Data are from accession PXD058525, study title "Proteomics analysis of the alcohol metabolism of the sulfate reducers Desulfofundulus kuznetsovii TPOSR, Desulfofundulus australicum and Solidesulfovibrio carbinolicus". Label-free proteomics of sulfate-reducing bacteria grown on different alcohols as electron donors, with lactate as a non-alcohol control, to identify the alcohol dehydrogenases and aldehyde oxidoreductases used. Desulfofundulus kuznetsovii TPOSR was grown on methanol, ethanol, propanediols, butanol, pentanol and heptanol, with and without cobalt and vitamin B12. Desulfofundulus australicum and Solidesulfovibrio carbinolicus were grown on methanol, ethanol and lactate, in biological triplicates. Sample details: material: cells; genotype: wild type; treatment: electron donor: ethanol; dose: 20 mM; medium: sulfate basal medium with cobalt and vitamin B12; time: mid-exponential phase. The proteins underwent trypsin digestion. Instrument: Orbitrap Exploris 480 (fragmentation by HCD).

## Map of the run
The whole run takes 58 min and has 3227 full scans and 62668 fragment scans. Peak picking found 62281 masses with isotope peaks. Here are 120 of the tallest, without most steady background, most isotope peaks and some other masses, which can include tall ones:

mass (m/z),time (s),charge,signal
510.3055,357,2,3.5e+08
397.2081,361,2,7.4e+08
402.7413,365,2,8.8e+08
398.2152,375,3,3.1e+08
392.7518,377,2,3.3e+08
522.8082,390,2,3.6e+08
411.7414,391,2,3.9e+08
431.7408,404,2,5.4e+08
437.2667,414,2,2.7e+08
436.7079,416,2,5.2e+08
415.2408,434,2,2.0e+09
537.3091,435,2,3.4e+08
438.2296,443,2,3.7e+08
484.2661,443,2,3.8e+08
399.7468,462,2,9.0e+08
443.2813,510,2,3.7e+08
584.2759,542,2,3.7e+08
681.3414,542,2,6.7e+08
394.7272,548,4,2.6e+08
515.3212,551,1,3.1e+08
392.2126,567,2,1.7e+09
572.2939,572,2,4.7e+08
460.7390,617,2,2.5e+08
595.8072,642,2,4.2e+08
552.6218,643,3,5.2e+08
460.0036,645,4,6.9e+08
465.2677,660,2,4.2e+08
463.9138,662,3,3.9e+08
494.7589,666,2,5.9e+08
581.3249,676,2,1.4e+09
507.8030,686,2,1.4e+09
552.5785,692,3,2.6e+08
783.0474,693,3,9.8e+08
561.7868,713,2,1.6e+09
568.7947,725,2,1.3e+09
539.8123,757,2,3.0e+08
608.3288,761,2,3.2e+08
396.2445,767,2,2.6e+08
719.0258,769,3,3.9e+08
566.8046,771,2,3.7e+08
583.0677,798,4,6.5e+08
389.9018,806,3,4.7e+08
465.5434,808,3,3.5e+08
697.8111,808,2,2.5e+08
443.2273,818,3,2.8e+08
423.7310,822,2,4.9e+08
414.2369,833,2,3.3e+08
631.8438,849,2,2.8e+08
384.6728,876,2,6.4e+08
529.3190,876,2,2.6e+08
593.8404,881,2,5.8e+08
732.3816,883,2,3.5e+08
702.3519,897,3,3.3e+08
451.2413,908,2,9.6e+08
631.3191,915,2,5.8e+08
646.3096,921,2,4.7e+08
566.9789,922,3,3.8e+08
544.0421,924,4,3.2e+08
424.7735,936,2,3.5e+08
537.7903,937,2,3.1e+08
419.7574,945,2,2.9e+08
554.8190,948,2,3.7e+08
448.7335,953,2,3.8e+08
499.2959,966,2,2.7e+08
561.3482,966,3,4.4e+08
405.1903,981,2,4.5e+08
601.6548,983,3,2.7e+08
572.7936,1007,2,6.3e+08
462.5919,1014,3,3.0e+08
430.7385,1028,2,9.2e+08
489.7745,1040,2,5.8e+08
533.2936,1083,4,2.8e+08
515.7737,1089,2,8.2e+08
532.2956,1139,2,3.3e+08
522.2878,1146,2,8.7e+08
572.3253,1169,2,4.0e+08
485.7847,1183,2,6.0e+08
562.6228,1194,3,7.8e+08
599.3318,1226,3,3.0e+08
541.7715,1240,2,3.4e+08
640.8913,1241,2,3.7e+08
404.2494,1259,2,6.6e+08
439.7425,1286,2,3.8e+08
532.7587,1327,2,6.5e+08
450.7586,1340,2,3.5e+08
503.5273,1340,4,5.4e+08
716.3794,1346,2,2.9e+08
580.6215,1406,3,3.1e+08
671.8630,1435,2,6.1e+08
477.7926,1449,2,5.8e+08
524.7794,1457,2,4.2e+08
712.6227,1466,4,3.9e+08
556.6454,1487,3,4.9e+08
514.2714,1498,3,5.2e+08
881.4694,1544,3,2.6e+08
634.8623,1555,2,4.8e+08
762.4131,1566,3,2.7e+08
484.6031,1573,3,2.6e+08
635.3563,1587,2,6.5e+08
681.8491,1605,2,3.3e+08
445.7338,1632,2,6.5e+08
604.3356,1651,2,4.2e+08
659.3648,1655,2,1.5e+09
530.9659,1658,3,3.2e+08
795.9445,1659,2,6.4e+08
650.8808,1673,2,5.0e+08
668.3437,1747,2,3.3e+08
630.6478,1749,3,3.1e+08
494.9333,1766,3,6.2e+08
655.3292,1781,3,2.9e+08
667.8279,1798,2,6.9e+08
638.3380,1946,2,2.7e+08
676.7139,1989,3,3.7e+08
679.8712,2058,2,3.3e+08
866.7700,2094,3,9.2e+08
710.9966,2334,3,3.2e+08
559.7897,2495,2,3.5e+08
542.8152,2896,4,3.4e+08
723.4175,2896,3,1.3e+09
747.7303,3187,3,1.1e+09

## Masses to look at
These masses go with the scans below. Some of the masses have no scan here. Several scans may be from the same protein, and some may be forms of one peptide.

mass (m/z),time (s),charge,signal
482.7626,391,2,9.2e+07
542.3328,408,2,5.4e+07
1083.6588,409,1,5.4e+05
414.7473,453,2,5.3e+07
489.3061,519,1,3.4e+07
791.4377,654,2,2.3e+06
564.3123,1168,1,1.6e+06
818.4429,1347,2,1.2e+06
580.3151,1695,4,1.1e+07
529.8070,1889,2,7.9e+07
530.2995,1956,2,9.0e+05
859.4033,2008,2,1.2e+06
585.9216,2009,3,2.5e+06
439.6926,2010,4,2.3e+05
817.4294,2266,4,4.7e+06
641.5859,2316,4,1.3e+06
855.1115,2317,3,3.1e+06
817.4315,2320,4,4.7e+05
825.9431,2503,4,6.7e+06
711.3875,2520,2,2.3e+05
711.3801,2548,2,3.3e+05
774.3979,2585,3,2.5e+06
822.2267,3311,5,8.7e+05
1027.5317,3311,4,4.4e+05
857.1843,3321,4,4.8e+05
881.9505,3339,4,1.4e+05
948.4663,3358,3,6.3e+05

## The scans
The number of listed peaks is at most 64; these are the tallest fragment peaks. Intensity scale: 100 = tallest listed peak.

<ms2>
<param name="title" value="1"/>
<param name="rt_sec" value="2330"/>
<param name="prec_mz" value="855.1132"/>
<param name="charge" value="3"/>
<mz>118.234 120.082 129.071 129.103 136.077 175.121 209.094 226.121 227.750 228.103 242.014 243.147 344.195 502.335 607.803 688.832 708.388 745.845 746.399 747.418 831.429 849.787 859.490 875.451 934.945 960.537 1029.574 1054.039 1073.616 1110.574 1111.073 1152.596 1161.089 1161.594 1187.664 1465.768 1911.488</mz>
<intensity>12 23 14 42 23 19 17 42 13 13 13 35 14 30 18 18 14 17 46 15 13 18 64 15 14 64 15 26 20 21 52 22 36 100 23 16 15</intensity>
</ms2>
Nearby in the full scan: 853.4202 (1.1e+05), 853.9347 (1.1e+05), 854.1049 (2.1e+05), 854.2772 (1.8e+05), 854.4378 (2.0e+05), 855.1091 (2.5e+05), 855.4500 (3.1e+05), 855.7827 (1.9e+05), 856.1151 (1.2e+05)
Possible sequences: {"NKTIIEDHFDYNLTLEDLLTR": "99%"}
Marked peaks:
175.121,y1 +R
502.335,y4 +LLT
746.399,y6 +ED
859.490,y7 +L
960.537,y8 +T
1073.616,y9 +L
1187.664,y10 +N
1465.768,y12 +DY
875.451,y14^2+ +HF
1054.039,y17^2+ +IED
1110.574,y18^2+ +I
1161.089,y19^2+ +T
243.147,b2 +NK
344.195,b3 +T
688.832,b11^2+
745.845,b12^2+ +N
1152.596,y19-17^2+
226.121,b2-17
120.082,imm F
136.077,imm Y
1111.073,y18^2+ isotope

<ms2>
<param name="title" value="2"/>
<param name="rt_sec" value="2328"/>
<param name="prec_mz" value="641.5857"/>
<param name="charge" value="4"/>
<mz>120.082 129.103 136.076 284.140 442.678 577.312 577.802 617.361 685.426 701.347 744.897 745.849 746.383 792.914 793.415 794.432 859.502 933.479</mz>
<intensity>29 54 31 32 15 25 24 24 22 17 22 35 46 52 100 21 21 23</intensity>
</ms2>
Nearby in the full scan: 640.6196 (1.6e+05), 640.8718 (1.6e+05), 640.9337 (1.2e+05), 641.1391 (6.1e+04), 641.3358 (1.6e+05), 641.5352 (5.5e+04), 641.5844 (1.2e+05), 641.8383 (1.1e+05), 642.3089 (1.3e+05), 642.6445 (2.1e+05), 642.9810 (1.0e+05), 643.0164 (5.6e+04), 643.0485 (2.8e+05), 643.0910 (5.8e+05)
Possible sequences: {"NKTIIEDHFDYNLTLEDLLTR": "60%"}
Marked peaks:
617.361,y5
859.502,y7 +LE
745.849,b12^2+
933.479,b8-18
120.082,imm F
136.076,imm Y

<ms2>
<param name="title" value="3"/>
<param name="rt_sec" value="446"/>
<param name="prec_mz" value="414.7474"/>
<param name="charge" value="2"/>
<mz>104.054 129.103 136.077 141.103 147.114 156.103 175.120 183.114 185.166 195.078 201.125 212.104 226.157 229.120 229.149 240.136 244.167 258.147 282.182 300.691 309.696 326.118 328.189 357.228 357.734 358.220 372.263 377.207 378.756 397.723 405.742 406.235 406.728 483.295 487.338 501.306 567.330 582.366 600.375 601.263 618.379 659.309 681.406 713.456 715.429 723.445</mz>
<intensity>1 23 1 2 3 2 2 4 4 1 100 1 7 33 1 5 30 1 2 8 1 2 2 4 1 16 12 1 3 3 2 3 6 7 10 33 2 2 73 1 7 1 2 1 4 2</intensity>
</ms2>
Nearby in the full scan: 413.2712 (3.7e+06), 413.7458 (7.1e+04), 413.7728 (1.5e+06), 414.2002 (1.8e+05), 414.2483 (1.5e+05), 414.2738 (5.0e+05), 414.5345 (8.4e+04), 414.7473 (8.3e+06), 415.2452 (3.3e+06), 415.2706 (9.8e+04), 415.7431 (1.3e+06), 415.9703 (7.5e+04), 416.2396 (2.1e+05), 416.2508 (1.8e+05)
Possible sequences: {"DLVEKPK": "99%"}
Marked peaks:
147.114,y1 +K
244.167,y2 +P
372.263,y3 +K
501.306,y4 +E
600.375,y5 +V
300.691,y5^2+
713.456,y6 +L
229.120,b2 +DL
328.189,b3 +V
129.103,y1-18
226.157,y2-18
483.295,y4-18
582.366,y5-18
201.125,a2
405.742,p-18^2+
406.235,p-17^2+
240.136,internal EK-18
258.147,internal EK

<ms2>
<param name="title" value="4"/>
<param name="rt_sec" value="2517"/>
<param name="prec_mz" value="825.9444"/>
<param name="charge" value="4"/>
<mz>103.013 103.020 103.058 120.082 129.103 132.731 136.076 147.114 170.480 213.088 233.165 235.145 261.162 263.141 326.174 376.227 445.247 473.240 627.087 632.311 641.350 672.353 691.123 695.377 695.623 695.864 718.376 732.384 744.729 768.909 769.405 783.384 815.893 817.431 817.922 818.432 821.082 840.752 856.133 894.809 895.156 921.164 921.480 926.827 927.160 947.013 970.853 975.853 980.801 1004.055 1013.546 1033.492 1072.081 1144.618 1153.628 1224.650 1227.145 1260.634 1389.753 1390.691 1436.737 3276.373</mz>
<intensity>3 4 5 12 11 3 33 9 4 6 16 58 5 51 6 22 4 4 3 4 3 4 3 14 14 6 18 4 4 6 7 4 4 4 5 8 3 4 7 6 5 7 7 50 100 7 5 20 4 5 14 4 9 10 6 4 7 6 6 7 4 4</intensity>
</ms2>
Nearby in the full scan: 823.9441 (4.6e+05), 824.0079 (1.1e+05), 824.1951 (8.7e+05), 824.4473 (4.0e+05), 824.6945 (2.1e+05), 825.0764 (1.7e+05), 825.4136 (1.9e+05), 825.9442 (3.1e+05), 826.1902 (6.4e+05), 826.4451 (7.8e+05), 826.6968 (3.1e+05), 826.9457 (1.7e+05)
Possible sequences: {"YVLFPDIFYHLEKVTPGHGGEIQLTDALK": "99%"}
Marked peaks:
147.114,y1 +K
1144.618,y11
641.350,y12^2+ +H
718.376,y14^2+ +PG
768.909,y15^2+ +T
818.432,y16^2+ +V
947.013,y18^2+ +EK
1072.081,y20^2+ +HL
1153.628,y21^2+ +Y
1227.145,y22^2+ +F
856.133,y23^3+ +I
1389.753,y25^2+ +PD
926.827,y25^3+
975.853,y26^3+ +F
1013.546,y27^3+ +L
263.141,b2 +YV
376.227,b3 +L
769.405,b12^2+
129.103,y1-18
695.864,b11-18^2+
235.145,a2
213.088,internal PD
233.165,internal LF-28
261.162,internal LF
326.174,internal PDI
473.240,internal LFPD
120.082,imm F
136.076,imm Y
927.160,y25^3+ isotope

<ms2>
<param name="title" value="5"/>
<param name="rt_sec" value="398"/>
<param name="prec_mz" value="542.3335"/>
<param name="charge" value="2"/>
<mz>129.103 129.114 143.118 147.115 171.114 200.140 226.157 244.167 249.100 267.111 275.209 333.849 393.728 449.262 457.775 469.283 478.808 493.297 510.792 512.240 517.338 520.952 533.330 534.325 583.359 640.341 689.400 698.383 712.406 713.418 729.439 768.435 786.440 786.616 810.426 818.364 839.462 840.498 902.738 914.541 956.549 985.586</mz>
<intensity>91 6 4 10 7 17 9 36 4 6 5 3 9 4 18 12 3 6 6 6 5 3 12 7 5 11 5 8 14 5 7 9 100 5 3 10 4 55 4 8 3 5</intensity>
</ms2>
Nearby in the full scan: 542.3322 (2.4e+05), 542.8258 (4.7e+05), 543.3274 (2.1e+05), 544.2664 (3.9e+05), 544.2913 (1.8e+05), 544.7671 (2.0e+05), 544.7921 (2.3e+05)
Against scan 3, the neutral mass is about 255.17 Da heavier. Shared peaks include scan 3's y1 and y2. Shifted by that mass: that scan's b3 to 583.359 (b5 here).
Possible sequences: {"VRDLVEKPK": "95%"}
Marked peaks:
147.115,y1 +K
244.167,y2 +P
583.359,b5
712.406,b6 +E
840.498,b7 +K
469.283,b8^2+ +P
129.103,y1-18
226.157,y2-18
533.330,p-18^2+
129.114,imm R

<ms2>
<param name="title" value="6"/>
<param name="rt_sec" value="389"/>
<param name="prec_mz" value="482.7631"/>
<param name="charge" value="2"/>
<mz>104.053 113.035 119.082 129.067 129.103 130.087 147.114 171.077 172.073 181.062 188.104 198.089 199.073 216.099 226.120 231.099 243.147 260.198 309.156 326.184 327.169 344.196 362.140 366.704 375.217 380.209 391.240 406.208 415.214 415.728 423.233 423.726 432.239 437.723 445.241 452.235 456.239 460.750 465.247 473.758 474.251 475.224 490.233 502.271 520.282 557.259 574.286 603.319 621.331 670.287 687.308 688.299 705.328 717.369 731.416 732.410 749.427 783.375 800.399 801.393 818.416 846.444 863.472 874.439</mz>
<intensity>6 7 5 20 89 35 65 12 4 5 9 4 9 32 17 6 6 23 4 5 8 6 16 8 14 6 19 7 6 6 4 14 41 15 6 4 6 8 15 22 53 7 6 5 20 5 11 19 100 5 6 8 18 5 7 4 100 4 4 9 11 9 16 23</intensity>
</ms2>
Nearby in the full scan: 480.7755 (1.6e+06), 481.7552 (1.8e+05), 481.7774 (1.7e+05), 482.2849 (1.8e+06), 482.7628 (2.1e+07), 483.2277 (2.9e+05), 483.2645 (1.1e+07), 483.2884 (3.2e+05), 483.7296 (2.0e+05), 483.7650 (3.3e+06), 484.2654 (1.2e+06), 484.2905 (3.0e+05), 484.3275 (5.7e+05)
Possible sequences: {"TNKTEMLK": "99%"}
Marked peaks:
147.114,y1 +K
260.198,y2 +L
391.240,y3 +M
520.282,y4 +E
621.331,y5 +T
749.427,y6 +K
375.217,y6^2+
863.472,y7 +N
432.239,y7^2+
216.099,b2 +TN
344.196,b3 +K
445.241,b4 +T
574.286,b5 +E
705.328,b6 +M
818.416,b7 +L
129.103,y1-18
130.087,y1-17
502.271,y4-18
603.319,y5-18
731.416,y6-18
366.704,y6-17^2+
846.444,y7-17
423.233,y7-18^2+
423.726,y7-17^2+
198.089,b2-18
199.073,b2-17
326.184,b3-18
327.169,b3-17
557.259,b5-17
688.299,b6-17
800.399,b7-18
801.393,b7-17
188.104,a2
473.758,p-18^2+
474.251,p-17^2+
231.099,internal TE
243.147,internal NK
362.140,internal TEM
475.224,internal TEML
490.233,internal KTEM
104.053,imm M

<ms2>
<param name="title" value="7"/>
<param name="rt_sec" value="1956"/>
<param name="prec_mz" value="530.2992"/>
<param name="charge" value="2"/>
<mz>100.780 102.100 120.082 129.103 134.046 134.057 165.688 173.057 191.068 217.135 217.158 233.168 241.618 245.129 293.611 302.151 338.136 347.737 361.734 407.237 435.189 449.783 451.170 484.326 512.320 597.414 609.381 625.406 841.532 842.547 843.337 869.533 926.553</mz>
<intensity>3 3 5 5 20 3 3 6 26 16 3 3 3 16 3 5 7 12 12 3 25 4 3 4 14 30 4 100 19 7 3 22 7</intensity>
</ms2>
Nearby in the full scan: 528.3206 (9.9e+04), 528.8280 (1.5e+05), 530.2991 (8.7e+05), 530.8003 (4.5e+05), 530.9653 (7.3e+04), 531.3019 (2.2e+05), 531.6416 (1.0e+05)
Possible sequences: {"LRELLPFGN(+0.98)": "99%"}
Marked peaks:
134.046,y1 +N(+0.98)
191.068,y2 +G
338.136,y3 +F
435.189,y4 +P
512.320,b4
625.406,b5 +L
361.734,b6^2+ +P
869.533,b7 +F
926.553,b8 +G
173.057,y2-18
484.326,a4
597.414,a5
841.532,a7
217.135,internal PF-28
245.129,internal PF
302.151,internal PFG
120.082,imm F

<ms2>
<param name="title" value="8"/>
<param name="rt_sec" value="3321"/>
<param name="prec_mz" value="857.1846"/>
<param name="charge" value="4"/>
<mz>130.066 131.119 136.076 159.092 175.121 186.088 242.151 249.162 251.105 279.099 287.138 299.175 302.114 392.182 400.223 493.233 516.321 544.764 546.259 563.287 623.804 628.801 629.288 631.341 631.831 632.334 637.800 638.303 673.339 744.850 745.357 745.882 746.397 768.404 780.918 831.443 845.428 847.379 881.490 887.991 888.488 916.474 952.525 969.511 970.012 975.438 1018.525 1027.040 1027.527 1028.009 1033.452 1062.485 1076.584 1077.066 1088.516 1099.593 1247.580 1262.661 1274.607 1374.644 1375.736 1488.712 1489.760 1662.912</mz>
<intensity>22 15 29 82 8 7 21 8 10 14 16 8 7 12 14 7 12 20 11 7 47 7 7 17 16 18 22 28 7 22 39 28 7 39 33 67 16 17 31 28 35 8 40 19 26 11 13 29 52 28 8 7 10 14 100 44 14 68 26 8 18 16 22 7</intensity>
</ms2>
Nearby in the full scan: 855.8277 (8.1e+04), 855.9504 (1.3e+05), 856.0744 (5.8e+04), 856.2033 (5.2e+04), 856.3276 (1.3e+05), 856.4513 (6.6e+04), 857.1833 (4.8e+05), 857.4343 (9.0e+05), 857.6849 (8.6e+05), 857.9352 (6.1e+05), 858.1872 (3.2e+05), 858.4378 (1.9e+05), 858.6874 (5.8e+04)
Possible sequences: {"IQGQRFDAGDWVDYLTANIYFALHDEVLR": "99%"}
Marked peaks:
175.121,y1 +R
516.321,y4 +EVL
631.341,y5 +D
768.404,y6 +H
881.490,y7 +L
952.525,y8 +A
1099.593,y9 +F
1262.661,y10 +Y
631.831,y10^2+
1375.736,y11 +I
1489.760,y12 +N
780.918,y13^2+ +A
831.443,y14^2+ +T
887.991,y15^2+ +L
969.511,y16^2+ +Y
1027.040,y17^2+ +D
1076.584,y18^2+ +V
242.151,b2 +IQ
299.175,b3 +G
845.428,b7
916.474,b8 +A
1088.516,b10 +GD
544.764,b10^2+
1274.607,b11 +W
637.800,b11^2+
1488.712,b13 +VD
744.850,b13^2+
1018.525,y17-17^2+
628.801,b11-18^2+
629.288,b11-17^2+
186.088,internal QG
251.105,internal DY-28
279.099,internal DY
287.138,internal TAN
302.114,internal DW
392.182,internal DYL
400.223,internal LTAN
493.233,internal DYLT
136.076,imm Y
159.092,imm W
632.334,y10^2+ isotope
638.303,b11^2+ isotope
745.357,b13^2+ isotope
888.488,y15^2+ isotope
970.012,y16^2+ isotope

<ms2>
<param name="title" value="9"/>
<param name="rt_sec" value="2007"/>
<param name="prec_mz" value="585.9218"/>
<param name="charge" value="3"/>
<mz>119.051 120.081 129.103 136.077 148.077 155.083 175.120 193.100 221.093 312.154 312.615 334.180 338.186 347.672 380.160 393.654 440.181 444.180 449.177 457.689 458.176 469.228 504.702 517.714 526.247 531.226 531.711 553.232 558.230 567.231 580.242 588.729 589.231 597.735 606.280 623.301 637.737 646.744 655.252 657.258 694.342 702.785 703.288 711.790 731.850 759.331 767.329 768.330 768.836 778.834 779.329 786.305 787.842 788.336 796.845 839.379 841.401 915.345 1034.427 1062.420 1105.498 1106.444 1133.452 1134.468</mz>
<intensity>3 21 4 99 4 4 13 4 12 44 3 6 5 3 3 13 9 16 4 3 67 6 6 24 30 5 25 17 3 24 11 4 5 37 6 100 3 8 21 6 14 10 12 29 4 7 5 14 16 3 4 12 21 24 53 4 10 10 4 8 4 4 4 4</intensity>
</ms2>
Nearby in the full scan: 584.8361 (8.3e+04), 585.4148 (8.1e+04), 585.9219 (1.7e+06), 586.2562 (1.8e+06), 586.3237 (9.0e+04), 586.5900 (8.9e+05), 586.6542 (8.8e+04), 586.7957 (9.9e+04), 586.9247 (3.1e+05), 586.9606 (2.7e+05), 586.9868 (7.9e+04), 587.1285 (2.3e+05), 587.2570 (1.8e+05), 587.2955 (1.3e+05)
Possible sequences: {"YGIIDGEEFAPGMYR plus a calcium ion in place of two protons (+37.947 Da), site not determined": "90%"}
Marked peaks:
175.120,y1 +R
338.186,y2 +Y
469.228,y3 +M
526.247,y4 +G
623.301,y5 +P
312.154,y5^2+
694.342,y6 +A
347.672,y6^2+
841.401,y7 +F
597.735,y10^2+ +GE(+37.95)E
655.252,y11^2+ +D
711.790,y12^2+ +I
768.330,y13^2+ +I
796.845,y14^2+ +G
221.093,b2 +YG
334.180,b3 +I
786.305,b7
915.345,b8 +E
1062.420,b9 +F
1133.452,b10 +A
606.280,y5-17
588.729,y10-18^2+
646.744,y11-17^2+
702.785,y12-18^2+
759.331,y13-18^2+
787.842,y14-18^2+
788.336,y14-17^2+
193.100,a2
1034.427,a9
580.242,p-17^3+
155.083,internal PG
120.081,imm F
136.077,imm Y
589.231,y10-18^2+ isotope
703.288,y12-18^2+ isotope
768.836,y13^2+ isotope

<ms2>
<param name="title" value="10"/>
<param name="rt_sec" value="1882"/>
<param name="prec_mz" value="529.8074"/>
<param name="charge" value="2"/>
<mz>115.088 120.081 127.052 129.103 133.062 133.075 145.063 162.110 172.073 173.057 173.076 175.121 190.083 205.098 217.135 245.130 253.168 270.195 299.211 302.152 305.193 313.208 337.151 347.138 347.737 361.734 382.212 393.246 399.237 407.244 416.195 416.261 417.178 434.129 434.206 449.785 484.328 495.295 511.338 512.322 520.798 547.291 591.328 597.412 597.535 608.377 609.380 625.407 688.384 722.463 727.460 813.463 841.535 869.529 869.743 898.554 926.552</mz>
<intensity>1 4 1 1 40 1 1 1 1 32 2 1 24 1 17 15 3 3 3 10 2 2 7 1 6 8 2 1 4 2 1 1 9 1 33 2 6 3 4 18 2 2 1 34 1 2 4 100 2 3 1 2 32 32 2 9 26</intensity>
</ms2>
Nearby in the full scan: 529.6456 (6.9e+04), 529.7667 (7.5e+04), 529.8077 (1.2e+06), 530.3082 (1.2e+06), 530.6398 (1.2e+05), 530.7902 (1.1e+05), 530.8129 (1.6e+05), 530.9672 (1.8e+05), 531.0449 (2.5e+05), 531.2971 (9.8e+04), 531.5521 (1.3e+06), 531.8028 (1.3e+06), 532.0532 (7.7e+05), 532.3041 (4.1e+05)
Compared with scan 7, the neutral mass is about 0.98 Da lighter. The peaks in common include scan 7's b4, b5, b6^2+, b7 and b8. Moved by the same mass: scan 7's y1 to 133.062, y2 to 190.083, y3 to 337.151, y4 to 434.206.
Possible sequences: {"LRELLPFGN": "99%"}
Marked peaks:
133.062,y1 +N
190.083,y2 +G
337.151,y3 +F
434.206,y4 +P
547.291,y5 +L
270.195,b2 +LR
399.237,b3 +E
512.322,b4 +L
625.407,b5 +L
313.208,b5^2+
722.463,b6 +P
361.734,b6^2+
869.529,b7 +F
926.552,b8 +G
172.073,y2-18
173.057,y2-17
416.195,y4-18
417.178,y4-17
253.168,b2-17
382.212,b3-17
495.295,b4-17
608.377,b5-17
484.328,a4
597.412,a5
841.535,a7
898.554,a8
520.798,p-18^2+
205.098,internal FG
217.135,internal PF-28
245.130,internal PF
302.152,internal PFG
120.081,imm F

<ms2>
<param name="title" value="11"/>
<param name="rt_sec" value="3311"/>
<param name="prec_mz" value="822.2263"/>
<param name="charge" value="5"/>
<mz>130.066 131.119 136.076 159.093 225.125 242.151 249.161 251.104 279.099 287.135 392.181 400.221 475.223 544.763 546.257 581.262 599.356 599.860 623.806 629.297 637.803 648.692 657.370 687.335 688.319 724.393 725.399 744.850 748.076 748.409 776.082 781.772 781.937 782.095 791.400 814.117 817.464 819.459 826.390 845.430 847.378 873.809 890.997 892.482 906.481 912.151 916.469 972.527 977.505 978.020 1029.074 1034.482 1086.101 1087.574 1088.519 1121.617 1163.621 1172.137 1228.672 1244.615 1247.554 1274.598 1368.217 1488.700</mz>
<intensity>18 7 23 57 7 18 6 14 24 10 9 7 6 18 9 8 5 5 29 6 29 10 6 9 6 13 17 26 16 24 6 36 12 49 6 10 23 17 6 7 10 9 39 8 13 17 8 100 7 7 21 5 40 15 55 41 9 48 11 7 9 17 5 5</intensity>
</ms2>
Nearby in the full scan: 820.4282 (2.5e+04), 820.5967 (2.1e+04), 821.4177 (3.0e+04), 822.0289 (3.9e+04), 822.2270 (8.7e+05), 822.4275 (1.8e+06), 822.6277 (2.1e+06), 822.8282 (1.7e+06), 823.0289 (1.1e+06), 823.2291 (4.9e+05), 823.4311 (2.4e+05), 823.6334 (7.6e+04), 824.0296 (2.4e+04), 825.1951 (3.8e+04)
Relative to scan 8, the neutral mass is about 681.39 Da heavier. Recurring here: that scan's b7, b8, b10, b10^2+, b11, b11^2+, b13 and b13^2+. Moved by the same mass, divided by the ion's charge: that scan's y10^2+ to 972.527 (y16^2+ here), y13^2+ to 1121.617 (y19^2+ here), y14^2+ to 1172.137 (y20^2+ here), y15^2+ to 1228.672 (y21^2+ here).
Possible sequences: {"IQGQRFDAGDWVDYLTANIYFALHDEVLRESLVPR": "99%"}
Marked peaks:
599.356,y10^2+
725.399,y12^2+ +HD
781.937,y13^2+ +L
817.464,y14^2+ +A
890.997,y15^2+ +F
972.527,y16^2+ +Y
648.692,y16^3+
1029.074,y17^2+ +I
1086.101,y18^2+ +N
724.393,y18^3+
1121.617,y19^2+ +A
748.076,y19^3+
1172.137,y20^2+ +T
1228.672,y21^2+ +L
819.459,y21^3+
873.809,y22^3+ +Y
912.151,y23^3+ +D
242.151,b2 +IQ
845.430,b7
916.469,b8 +A
1088.519,b10 +GD
544.763,b10^2+
1274.598,b11 +W
637.803,b11^2+
687.335,b12^2+ +V
1488.700,b13 +D
744.850,b13^2+
826.390,b14^2+ +Y
1163.621,y20-17^2+
225.125,b2-17
629.297,b11-17^2+
251.104,internal DY-28
279.099,internal DY
287.135,internal TAN
392.181,internal DYL
400.221,internal LTAN
136.076,imm Y
159.093,imm W
599.860,y10^2+ isotope
748.409,y19^3+ isotope

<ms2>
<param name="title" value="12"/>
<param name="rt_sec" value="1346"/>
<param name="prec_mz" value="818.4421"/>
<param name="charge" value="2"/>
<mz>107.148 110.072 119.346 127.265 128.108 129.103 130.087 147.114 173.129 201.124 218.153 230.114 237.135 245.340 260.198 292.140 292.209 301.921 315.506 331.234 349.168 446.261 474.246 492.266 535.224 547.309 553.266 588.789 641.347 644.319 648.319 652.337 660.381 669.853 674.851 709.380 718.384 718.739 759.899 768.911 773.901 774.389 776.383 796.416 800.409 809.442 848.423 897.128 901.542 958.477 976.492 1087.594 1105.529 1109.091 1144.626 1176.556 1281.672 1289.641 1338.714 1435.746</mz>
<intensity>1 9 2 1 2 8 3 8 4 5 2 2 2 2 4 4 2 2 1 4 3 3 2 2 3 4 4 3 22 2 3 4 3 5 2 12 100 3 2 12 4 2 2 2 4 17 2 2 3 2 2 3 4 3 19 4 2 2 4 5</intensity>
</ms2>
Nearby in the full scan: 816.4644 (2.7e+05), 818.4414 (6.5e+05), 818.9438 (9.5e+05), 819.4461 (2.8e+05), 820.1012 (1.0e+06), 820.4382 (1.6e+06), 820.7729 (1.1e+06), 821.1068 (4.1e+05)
Compared with scan 4, the neutral mass is about 1664.88 Da lighter. Shared peaks include that scan's y1, y11, y12^2+, y14^2+ and y15^2+.
Possible sequences: {"VTPGHGGEIQLTDALK": "99%"}
Marked peaks:
147.114,y1 +K
260.198,y2 +L
331.234,y3 +A
446.261,y4 +D
547.309,y5 +T
660.381,y6 +L
901.542,y8 +IQ
1087.594,y10 +GE
1144.626,y11 +G
1281.672,y12 +H
641.347,y12^2+
1338.714,y13 +G
669.853,y13^2+
1435.746,y14 +P
718.384,y14^2+
768.911,y15^2+ +T
201.124,b2 +VT
492.266,b5 +PGH
848.423,b9
976.492,b10 +Q
129.103,y1-18
130.087,y1-17
709.380,y14-18^2+
759.899,y15-18^2+
474.246,b5-18
958.477,b10-18
644.319,b13-18^2+
173.129,a2
809.442,p-18^2+
292.140,internal PGH
535.224,internal PGHGGE
110.072,imm H

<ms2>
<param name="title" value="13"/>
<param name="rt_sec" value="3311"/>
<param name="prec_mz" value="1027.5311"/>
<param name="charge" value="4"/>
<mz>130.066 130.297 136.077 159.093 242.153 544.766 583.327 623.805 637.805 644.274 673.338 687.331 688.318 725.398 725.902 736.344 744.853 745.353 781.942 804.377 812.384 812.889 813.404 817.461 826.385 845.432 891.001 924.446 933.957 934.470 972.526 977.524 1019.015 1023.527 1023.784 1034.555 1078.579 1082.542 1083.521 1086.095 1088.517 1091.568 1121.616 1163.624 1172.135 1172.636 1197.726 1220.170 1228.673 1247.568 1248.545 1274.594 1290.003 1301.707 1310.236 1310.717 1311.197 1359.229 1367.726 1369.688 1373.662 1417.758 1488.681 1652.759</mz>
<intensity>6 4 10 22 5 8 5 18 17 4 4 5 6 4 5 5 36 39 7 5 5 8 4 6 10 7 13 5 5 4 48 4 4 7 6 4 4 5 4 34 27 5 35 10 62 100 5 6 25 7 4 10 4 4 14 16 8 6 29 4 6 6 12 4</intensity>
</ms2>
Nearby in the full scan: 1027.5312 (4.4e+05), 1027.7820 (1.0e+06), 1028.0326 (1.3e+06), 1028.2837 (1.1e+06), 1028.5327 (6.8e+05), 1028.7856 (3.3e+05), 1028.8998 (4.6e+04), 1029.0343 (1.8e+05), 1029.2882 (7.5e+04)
Same neutral mass as scan 11, in a different charge state and at about the same time. Shared peaks include scan 11's y13^2+, y14^2+, y15^2+, y16^2+, y18^2+, y19^2+, y20^2+ and y21^2+.
Possible sequences: {"IQGQRFDAGDWVDYLTANIYFALHDEVLRESLVPR": "90%"}
Marked peaks:
1197.726,y10
725.398,y12^2+ +HD
781.942,y13^2+ +L
817.461,y14^2+ +A
891.001,y15^2+ +F
972.526,y16^2+ +Y
1086.095,y18^2+ +NI
1121.616,y19^2+ +A
1172.135,y20^2+ +T
1228.673,y21^2+ +L
1367.726,y23^2+ +DY
242.153,b2 +IQ
583.327,b5 +GQR
845.432,b7 +FD
1088.517,b10 +AGD
544.766,b10^2+
1274.594,b11 +W
637.805,b11^2+
1373.662,b12 +V
687.331,b12^2+
1488.681,b13 +D
744.853,b13^2+
826.385,b14^2+ +Y
1082.542,b19^2+
1163.624,y20-17^2+
1220.170,y21-17^2+
1301.707,y22-17^2+
1359.229,y23-17^2+
736.344,b13-17^2+
924.446,b16-18^2+
136.077,imm Y
159.093,imm W
725.902,y12^2+ isotope
745.353,b13^2+ isotope
1172.636,y20^2+ isotope

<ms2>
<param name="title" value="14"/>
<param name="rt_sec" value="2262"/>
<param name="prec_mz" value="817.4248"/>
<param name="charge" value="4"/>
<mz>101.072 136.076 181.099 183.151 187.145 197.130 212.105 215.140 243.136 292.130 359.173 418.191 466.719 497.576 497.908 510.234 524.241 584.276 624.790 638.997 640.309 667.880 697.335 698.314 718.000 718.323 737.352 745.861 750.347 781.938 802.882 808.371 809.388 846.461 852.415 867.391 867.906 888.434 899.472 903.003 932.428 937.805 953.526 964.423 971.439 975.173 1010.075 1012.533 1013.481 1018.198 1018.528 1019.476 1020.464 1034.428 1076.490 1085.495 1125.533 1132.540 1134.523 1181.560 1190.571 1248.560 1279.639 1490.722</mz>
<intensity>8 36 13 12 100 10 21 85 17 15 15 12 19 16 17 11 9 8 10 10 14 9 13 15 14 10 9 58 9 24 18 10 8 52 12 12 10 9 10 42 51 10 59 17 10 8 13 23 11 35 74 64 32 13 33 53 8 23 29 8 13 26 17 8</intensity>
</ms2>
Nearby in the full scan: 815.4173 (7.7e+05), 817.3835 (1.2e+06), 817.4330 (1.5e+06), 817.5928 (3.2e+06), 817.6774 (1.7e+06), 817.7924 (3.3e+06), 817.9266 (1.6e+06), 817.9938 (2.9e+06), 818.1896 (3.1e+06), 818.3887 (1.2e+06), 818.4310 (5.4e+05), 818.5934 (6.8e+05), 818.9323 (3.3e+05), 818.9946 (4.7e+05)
Possible sequences: {"TIIEDHFDYNLTLEDLLTRTNKTEMLK": "90%"}
Marked peaks:
667.880,y11^2+
781.938,y13^2+ +DL
846.461,y14^2+ +E
903.003,y15^2+ +L
953.526,y16^2+ +T
1010.075,y17^2+ +L
1018.198,y25^3+
215.140,b2 +TI
971.439,b8
1134.523,b9 +Y
1248.560,b10 +N
624.790,b10^2+
197.130,b2-18
187.145,a2
136.076,imm Y
1018.528,y25^3+ isotope

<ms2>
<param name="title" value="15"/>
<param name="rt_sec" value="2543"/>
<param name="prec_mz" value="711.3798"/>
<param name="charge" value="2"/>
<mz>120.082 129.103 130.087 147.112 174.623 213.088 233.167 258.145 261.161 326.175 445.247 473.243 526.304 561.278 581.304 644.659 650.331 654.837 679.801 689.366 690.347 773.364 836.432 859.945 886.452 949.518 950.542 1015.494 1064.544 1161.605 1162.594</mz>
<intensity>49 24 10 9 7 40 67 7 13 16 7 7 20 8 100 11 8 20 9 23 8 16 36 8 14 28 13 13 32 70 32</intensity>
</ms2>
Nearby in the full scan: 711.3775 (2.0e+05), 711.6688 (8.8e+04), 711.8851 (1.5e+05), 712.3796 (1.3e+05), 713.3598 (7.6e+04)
Possible sequences: {"LFPDIFYHLEK": "99%"}
Marked peaks:
147.112,y1 +K
526.304,y4 +HLE
689.366,y5 +Y
836.432,y6 +F
949.518,y7 +I
1064.544,y8 +D
1161.605,y9 +P
581.304,y9^2+
654.837,y10^2+ +F
261.161,b2 +LF
473.243,b4 +PD
129.103,y1-18
130.087,y1-17
258.145,y2-18
233.167,a2
445.247,a4
213.088,internal PD
326.175,internal PDI
773.364,internal PDIFYH
120.082,imm F

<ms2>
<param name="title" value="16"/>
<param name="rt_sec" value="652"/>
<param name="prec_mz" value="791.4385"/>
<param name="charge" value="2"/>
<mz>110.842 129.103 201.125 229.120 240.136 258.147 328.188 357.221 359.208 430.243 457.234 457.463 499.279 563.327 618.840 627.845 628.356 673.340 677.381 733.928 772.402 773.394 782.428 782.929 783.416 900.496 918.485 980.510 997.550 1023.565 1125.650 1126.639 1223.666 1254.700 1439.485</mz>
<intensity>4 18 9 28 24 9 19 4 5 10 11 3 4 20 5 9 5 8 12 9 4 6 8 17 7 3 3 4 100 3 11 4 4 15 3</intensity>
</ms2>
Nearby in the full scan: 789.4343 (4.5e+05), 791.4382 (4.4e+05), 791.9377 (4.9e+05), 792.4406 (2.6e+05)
Relative to scan 3, this peptide measures about 753.38 Da heavier. The peaks in common include that scan's b2 and b3. Moved by the same mass, divided by the ion's charge: that scan's y1 to 900.496 (y8 here), y2 to 997.550 (y9 here), y3 to 1125.650 (y10 here), y4 to 1254.700 (y11 here), y5^2+ to 677.381 (y12^2+ here).
Possible sequences: {"DLVEKPKVNEAPSR": "99%"}
Marked peaks:
359.208,y3 +PSR
430.243,y4 +A
673.340,y6 +NE
772.402,y7 +V
900.496,y8 +K
997.550,y9 +P
499.279,y9^2+
1125.650,y10 +K
563.327,y10^2+
1254.700,y11 +E
627.845,y11^2+
677.381,y12^2+ +V
733.928,y13^2+ +L
229.120,b2 +DL
328.188,b3 +V
457.234,b4 +E
1223.666,b11
980.510,y9-17
618.840,y11-18^2+
201.125,a2
782.428,p-18^2+
782.929,p-17^2+
240.136,internal EK-18
258.147,internal EK

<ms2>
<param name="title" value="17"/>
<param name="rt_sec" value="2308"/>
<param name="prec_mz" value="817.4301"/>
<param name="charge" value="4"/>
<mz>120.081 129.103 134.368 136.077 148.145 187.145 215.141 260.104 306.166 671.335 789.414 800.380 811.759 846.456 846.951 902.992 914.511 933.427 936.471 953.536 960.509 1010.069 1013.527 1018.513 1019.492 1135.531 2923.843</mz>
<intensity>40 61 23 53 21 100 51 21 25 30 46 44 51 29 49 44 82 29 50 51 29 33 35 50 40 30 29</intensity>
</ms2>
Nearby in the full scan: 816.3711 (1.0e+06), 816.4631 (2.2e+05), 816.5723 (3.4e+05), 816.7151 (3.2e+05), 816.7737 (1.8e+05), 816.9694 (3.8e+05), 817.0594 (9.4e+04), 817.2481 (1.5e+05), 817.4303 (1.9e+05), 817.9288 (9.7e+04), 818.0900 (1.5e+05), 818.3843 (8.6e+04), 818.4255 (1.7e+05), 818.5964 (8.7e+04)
The same precursor as scan 14. Recurring here: that scan's b2, y14^2+, y15^2+, y16^2+ and y17^2+.
Possible sequences: {"TIIEDHFDYNLTLEDLLTRTNKTEMLK": "60%"}
Marked peaks:
846.456,y14^2+
902.992,y15^2+ +L
953.536,y16^2+ +T
1010.069,y17^2+ +L
215.141,b2 +TI
129.103,y1-18
187.145,a2
120.081,imm F
136.077,imm Y
846.951,y14^2+ isotope

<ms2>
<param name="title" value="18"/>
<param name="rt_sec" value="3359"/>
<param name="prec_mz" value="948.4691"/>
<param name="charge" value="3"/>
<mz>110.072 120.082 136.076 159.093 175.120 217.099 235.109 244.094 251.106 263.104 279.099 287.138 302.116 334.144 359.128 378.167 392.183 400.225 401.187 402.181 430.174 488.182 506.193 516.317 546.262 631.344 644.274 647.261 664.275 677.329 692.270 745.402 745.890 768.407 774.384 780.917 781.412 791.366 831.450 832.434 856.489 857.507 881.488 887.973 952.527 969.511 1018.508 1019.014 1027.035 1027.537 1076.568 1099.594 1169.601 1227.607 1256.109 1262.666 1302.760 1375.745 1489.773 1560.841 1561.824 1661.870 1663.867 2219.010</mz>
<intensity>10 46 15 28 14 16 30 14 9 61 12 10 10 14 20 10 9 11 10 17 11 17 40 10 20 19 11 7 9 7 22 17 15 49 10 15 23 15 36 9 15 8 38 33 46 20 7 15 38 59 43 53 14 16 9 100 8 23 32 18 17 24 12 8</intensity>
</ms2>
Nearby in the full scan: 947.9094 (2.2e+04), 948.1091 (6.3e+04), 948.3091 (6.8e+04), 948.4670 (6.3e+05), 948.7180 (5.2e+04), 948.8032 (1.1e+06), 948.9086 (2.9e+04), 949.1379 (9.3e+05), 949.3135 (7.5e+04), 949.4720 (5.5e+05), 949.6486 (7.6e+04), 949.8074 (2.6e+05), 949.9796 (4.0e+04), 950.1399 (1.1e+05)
Compared with scan 8, the neutral mass is about 582.32 Da lighter. The peaks in common include that scan's y11, y12, y13^2+, y14^2+, y15^2+, y16^2+, y17^2+ and y18^2+. Shifted by that mass: scan 8's b7 to 263.104 (b2 here), b8 to 334.144 (b3 here), b10 to 506.193 (b5 here), b11 to 692.270 (b6 here).
Possible sequences: {"FDAGDWVDYLTANIYFALHDEVLR": "99%"}
Marked peaks:
175.120,y1 +R
516.317,y4 +EVL
631.344,y5 +D
768.407,y6 +H
881.488,y7 +L
952.527,y8 +A
1099.594,y9 +F
1262.666,y10 +Y
1375.745,y11 +I
1489.773,y12 +N
745.402,y12^2+
1560.841,y13 +A
780.917,y13^2+
1661.870,y14 +T
831.450,y14^2+
887.973,y15^2+ +L
969.511,y16^2+ +Y
1027.035,y17^2+ +D
1076.568,y18^2+ +V
1169.601,y19^2+ +W
263.104,b2 +FD
334.144,b3 +A
506.193,b5 +GD
692.270,b6 +W
1018.508,y17-17^2+
488.182,b5-18
235.109,a2
664.275,a6
244.094,internal DAG
251.106,internal DY-28
279.099,internal DY
287.138,internal TAN
302.116,internal DW
378.167,internal VDY
392.183,internal DYL
401.187,internal DWV
430.174,internal AGDW
110.072,imm H
120.082,imm F
136.076,imm Y
159.093,imm W
781.412,y13^2+ isotope
1019.014,y17-17^2+ isotope
1027.537,y17^2+ isotope

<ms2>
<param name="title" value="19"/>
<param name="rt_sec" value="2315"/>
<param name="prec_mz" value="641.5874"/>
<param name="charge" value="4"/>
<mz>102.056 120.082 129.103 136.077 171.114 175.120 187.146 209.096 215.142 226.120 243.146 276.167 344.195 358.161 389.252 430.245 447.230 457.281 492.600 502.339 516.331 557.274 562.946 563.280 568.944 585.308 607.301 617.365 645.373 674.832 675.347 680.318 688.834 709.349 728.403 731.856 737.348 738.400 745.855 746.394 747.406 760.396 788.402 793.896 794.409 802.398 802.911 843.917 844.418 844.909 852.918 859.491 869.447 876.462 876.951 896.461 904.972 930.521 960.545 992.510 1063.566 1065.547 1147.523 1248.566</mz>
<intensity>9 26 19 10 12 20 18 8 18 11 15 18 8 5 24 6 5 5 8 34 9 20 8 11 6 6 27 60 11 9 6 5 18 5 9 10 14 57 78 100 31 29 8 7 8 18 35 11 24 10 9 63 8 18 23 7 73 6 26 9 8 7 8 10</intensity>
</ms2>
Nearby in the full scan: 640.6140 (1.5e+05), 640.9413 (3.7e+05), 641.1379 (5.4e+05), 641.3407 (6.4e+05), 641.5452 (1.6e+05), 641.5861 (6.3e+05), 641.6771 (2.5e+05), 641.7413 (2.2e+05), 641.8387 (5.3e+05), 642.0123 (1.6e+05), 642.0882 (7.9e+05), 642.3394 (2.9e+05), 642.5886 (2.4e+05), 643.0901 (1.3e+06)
Same neutral mass as scan 1, in a different charge state and at about the same time. Shared peaks include that scan's b2, b3, b11^2+, b12^2+, y1, y4, y7 and y8.
Possible sequences: {"NKTIIEDHFDYNLTLEDLLTR": "99%"}
Marked peaks:
175.120,y1 +R
276.167,y2 +T
389.252,y3 +L
502.339,y4 +L
617.365,y5 +D
859.491,y7 +LE
430.245,y7^2+
960.545,y8 +T
243.146,b2 +NK
344.195,b3 +T
457.281,b4 +I
607.301,b10^2+
688.834,b11^2+ +Y
745.855,b12^2+ +N
802.398,b13^2+ +L
852.918,b14^2+ +T
568.944,b14^3+
728.403,y6-18
226.120,b2-17
680.318,b11-17^2+
737.348,b12-17^2+
793.896,b13-17^2+
843.917,b14-18^2+
844.418,b14-17^2+
187.146,internal TI-28
215.142,internal TI
358.161,internal IED
102.056,imm E
120.082,imm F
136.077,imm Y

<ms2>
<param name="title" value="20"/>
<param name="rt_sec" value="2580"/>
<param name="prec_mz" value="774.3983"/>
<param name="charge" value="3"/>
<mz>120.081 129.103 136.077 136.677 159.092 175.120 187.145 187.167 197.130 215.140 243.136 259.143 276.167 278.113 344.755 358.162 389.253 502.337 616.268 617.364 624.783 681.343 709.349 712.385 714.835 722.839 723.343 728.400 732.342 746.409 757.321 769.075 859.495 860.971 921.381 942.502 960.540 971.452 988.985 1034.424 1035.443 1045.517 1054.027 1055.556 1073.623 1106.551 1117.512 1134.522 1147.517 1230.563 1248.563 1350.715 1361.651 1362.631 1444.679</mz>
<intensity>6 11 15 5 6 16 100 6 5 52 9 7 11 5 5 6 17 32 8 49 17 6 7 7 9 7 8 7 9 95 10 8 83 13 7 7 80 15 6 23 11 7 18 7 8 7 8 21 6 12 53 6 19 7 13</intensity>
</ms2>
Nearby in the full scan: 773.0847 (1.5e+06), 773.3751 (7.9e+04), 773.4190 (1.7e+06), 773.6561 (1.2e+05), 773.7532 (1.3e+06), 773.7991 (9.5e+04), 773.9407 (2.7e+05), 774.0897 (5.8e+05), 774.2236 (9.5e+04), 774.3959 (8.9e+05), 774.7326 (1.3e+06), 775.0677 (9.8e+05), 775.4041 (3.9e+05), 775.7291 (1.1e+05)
Compared with scan 1, the neutral mass is about 242.14 Da lighter. The peaks in common include that scan's y1, y4, y6, y7, y8, y9 and y17^2+. Shifted by that mass, divided by the ion's charge: that scan's b12^2+ to 624.783 (b10^2+ here).
Possible sequences: {"TIIEDHFDYNLTLEDLLTR": "99%"}
Marked peaks:
175.120,y1 +R
276.167,y2 +T
389.253,y3 +L
502.337,y4 +L
617.364,y5 +D
746.409,y6 +E
859.495,y7 +L
960.540,y8 +T
1073.623,y9 +L
1054.027,y17^2+
215.140,b2 +TI
709.349,b6
971.452,b8 +FD
1134.522,b9 +Y
1248.563,b10 +N
624.783,b10^2+
1361.651,b11 +L
259.143,y2-17
728.400,y6-18
1045.517,y17-17^2+
197.130,b2-18
1230.563,b10-18
616.268,b10-17^2+
1444.679,b12-18
722.839,b12-18^2+
723.343,b12-17^2+
187.145,a2
243.136,internal IE
278.113,internal YN
358.162,internal IED
120.081,imm F
136.077,imm Y

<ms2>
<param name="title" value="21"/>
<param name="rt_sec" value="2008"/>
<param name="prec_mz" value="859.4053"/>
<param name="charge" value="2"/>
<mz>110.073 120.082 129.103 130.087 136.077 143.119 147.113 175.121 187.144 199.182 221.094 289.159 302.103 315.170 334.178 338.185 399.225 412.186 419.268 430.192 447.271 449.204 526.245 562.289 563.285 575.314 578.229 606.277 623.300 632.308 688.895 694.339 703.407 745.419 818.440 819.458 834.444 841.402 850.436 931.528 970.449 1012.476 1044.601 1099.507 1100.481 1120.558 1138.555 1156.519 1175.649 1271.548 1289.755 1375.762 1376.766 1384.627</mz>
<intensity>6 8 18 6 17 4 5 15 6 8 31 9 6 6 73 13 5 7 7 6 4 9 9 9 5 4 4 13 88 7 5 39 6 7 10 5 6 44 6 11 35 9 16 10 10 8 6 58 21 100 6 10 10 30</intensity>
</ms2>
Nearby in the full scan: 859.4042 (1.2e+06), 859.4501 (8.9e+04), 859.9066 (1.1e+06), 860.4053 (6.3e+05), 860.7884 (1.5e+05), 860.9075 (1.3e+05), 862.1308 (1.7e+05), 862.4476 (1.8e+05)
Relative to scan 9, this peptide measures about 37.95 Da lighter. Recurring here: scan 9's b2, b3, y1, y2, y4, y5, y6 and y7.
Possible sequences: {"YGIIDGEEFAPGMYR": "99%"}
Marked peaks:
175.121,y1 +R
338.185,y2 +Y
526.245,y4 +GM
623.300,y5 +P
694.339,y6 +A
841.402,y7 +F
970.449,y8 +E
1099.507,y9 +E
1156.519,y10 +G
1271.548,y11 +D
1384.627,y12 +I
221.094,b2 +YG
334.178,b3 +I
562.289,b5 +ID
606.277,y5-17
399.225,internal GIID
120.082,imm F
136.077,imm Y

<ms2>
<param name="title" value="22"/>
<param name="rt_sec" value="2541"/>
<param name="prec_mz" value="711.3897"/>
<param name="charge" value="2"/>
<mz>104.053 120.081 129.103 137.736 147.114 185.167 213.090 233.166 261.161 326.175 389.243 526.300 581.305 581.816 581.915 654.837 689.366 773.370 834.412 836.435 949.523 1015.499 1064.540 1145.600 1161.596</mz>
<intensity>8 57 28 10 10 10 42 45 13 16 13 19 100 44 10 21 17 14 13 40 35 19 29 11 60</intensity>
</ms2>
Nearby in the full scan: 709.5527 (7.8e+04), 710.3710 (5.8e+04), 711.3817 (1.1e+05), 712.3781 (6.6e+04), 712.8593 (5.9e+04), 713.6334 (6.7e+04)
Same precursor as scan 15 and at about the same time. Shared peaks include that scan's y4, y5, y6, y7, y8, y9, y9^2+ and y10^2+.
Possible sequences: {"LFPDIFYHLEK": "90%"}
Marked peaks:
147.114,y1 +K
389.243,y3 +LE
526.300,y4 +H
689.366,y5 +Y
836.435,y6 +F
949.523,y7 +I
1064.540,y8 +D
1161.596,y9 +P
581.305,y9^2+
654.837,y10^2+ +F
261.161,b2 +LF
129.103,y1-18
1015.499,b8-18
233.166,a2
213.090,internal PD
326.175,internal PDI
773.370,internal PDIFYH
120.081,imm F

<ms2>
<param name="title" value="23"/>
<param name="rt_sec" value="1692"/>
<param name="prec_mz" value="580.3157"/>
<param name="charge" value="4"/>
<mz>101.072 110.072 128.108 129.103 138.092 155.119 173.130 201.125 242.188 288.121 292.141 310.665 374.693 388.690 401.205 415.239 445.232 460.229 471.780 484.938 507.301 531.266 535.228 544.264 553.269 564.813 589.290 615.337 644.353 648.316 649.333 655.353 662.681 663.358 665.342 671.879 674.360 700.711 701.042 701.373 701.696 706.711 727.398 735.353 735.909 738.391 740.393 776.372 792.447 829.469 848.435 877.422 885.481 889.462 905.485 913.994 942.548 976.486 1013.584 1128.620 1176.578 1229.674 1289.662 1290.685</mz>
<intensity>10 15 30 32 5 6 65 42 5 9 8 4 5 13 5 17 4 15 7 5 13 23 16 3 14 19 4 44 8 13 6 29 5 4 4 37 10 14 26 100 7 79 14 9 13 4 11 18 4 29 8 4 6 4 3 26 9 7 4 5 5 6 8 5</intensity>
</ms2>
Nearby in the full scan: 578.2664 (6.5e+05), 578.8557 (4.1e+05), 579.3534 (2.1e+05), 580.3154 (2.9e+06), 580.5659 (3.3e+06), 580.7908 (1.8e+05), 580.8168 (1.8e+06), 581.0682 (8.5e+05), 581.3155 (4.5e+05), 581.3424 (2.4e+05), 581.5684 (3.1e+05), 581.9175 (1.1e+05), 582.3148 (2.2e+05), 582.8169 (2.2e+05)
Relative to scan 12, this peptide measures about 682.36 Da heavier. Recurring here: scan 12's b2, b9 and b10. Moved by the same mass: that scan's y1 to 829.469 (y8 here), y2 to 942.548 (y9 here), y3 to 1013.584 (y10 here), y4 to 1128.620 (y11 here), y5 to 1229.674 (y12 here).
Possible sequences: {"VTPGHGGEIQLTDALKGLAGNNR": "99%"}
Marked peaks:
460.229,y4
531.266,y5 +A
644.353,y6 +L
701.373,y7 +G
829.469,y8 +K
415.239,y8^2+
942.548,y9 +L
471.780,y9^2+
1013.584,y10 +A
507.301,y10^2+
1128.620,y11 +D
564.813,y11^2+
1229.674,y12 +T
615.337,y12^2+
671.879,y13^2+ +L
735.909,y14^2+ +Q
792.447,y15^2+ +I
885.481,y17^2+ +GE
913.994,y18^2+ +G
655.353,y19^3+ +H
674.360,y20^3+ +G
706.711,y21^3+ +P
740.393,y22^3+ +T
201.125,b2 +VT
735.353,b8
848.435,b9 +I
976.486,b10 +Q
727.398,y14-17^2+
905.485,y18-17^2+
173.130,a2
242.188,internal LK
288.121,internal TDA
292.141,internal PGH
401.205,internal LTDA
535.228,internal PGHGGE
101.072,imm Q
110.072,imm H

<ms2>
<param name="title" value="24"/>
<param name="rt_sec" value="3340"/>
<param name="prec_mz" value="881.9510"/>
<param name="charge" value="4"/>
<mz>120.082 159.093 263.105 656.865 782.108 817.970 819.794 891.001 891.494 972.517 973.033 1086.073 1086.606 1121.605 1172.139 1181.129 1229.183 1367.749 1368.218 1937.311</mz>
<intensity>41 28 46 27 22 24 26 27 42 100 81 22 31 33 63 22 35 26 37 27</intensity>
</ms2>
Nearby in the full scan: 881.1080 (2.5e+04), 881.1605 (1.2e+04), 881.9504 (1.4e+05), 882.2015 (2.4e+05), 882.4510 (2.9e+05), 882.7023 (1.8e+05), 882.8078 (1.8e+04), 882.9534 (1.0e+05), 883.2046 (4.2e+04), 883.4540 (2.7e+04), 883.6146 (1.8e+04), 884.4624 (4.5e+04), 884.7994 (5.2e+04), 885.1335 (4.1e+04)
Against scan 11, the neutral mass is about 582.32 Da lighter. Recurring here: that scan's y15^2+, y16^2+, y19^2+ and y20^2+. Moved by the same mass: scan 11's b7 to 263.105 (b2 here).
Possible sequences: {"FDAGDWVDYLTANIYFALHDEVLRESLVPR": "60%"}
Marked peaks:
656.865,y11^2+
891.001,y15^2+
972.517,y16^2+ +Y
1086.073,y18^2+ +NI
1121.605,y19^2+ +A
1172.139,y20^2+ +T
263.105,b2 +FD
120.082,imm F
159.093,imm W

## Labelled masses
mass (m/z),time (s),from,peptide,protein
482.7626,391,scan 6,TNKTEMLK,galU
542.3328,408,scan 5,VRDLVEKPK,galU
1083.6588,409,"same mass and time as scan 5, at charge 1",VRDLVEKPK,galU
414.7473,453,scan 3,DLVEKPK,galU
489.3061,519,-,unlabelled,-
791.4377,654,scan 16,DLVEKPKVNEAPSR,galU
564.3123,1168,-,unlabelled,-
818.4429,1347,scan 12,VTPGHGGEIQLTDALK,galU
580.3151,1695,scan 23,VTPGHGGEIQLTDALKGLAGNNR,galU
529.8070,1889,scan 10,LRELLPFGN,galU
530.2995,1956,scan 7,LRELLPFGN(+0.98),galU
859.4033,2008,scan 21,YGIIDGEEFAPGMYR,galU
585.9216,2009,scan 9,YGIIDGEEFAPGMYR with a calcium ion in place of two protons (+37.947 Da); the site is not settled,galU
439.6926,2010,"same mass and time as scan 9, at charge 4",YGIIDGEEFAPGMYR with a calcium ion in place of two protons (+37.947 Da) (unlocalised),galU
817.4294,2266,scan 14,TIIEDHFDYNLTLEDLLTRTNKTEMLK,galU
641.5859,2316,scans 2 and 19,NKTIIEDHFDYNLTLEDLLTR,galU
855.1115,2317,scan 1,NKTIIEDHFDYNLTLEDLLTR,galU
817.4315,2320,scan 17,TIIEDHFDYNLTLEDLLTRTNKTEMLK (uncertain),"galU, if the peptide is right"
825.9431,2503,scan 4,YVLFPDIFYHLEKVTPGHGGEIQLTDALK,galU
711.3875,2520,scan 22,LFPDIFYHLEK,galU
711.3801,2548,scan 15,LFPDIFYHLEK,galU
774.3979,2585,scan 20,TIIEDHFDYNLTLEDLLTR,galU
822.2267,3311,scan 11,IQGQRFDAGDWVDYLTANIYFALHDEVLRESLVPR,galU
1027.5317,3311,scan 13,IQGQRFDAGDWVDYLTANIYFALHDEVLRESLVPR,galU
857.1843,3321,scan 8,IQGQRFDAGDWVDYLTANIYFALHDEVLR,galU
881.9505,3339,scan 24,FDAGDWVDYLTANIYFALHDEVLRESLVPR (uncertain),"galU, if the peptide is right"
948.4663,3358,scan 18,FDAGDWVDYLTANIYFALHDEVLR,galU

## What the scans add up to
- Scans 1, 3, 4, 5, 6, 7, 8, 9, 10, 11, 12, 13, 14, 15, 16, 18, 19, 20, 21, 22 and 23: 16 peptides of UTP--glucose-1-phosphate uridylyltransferase (galU, A0A4P6HL27, Solidesulfovibrio carbinolicus). These scans cover residues 59-87, 169-199, 206-241 and 247-290 of its 290 residues. Scans 2, 17 and 24 may belong here too.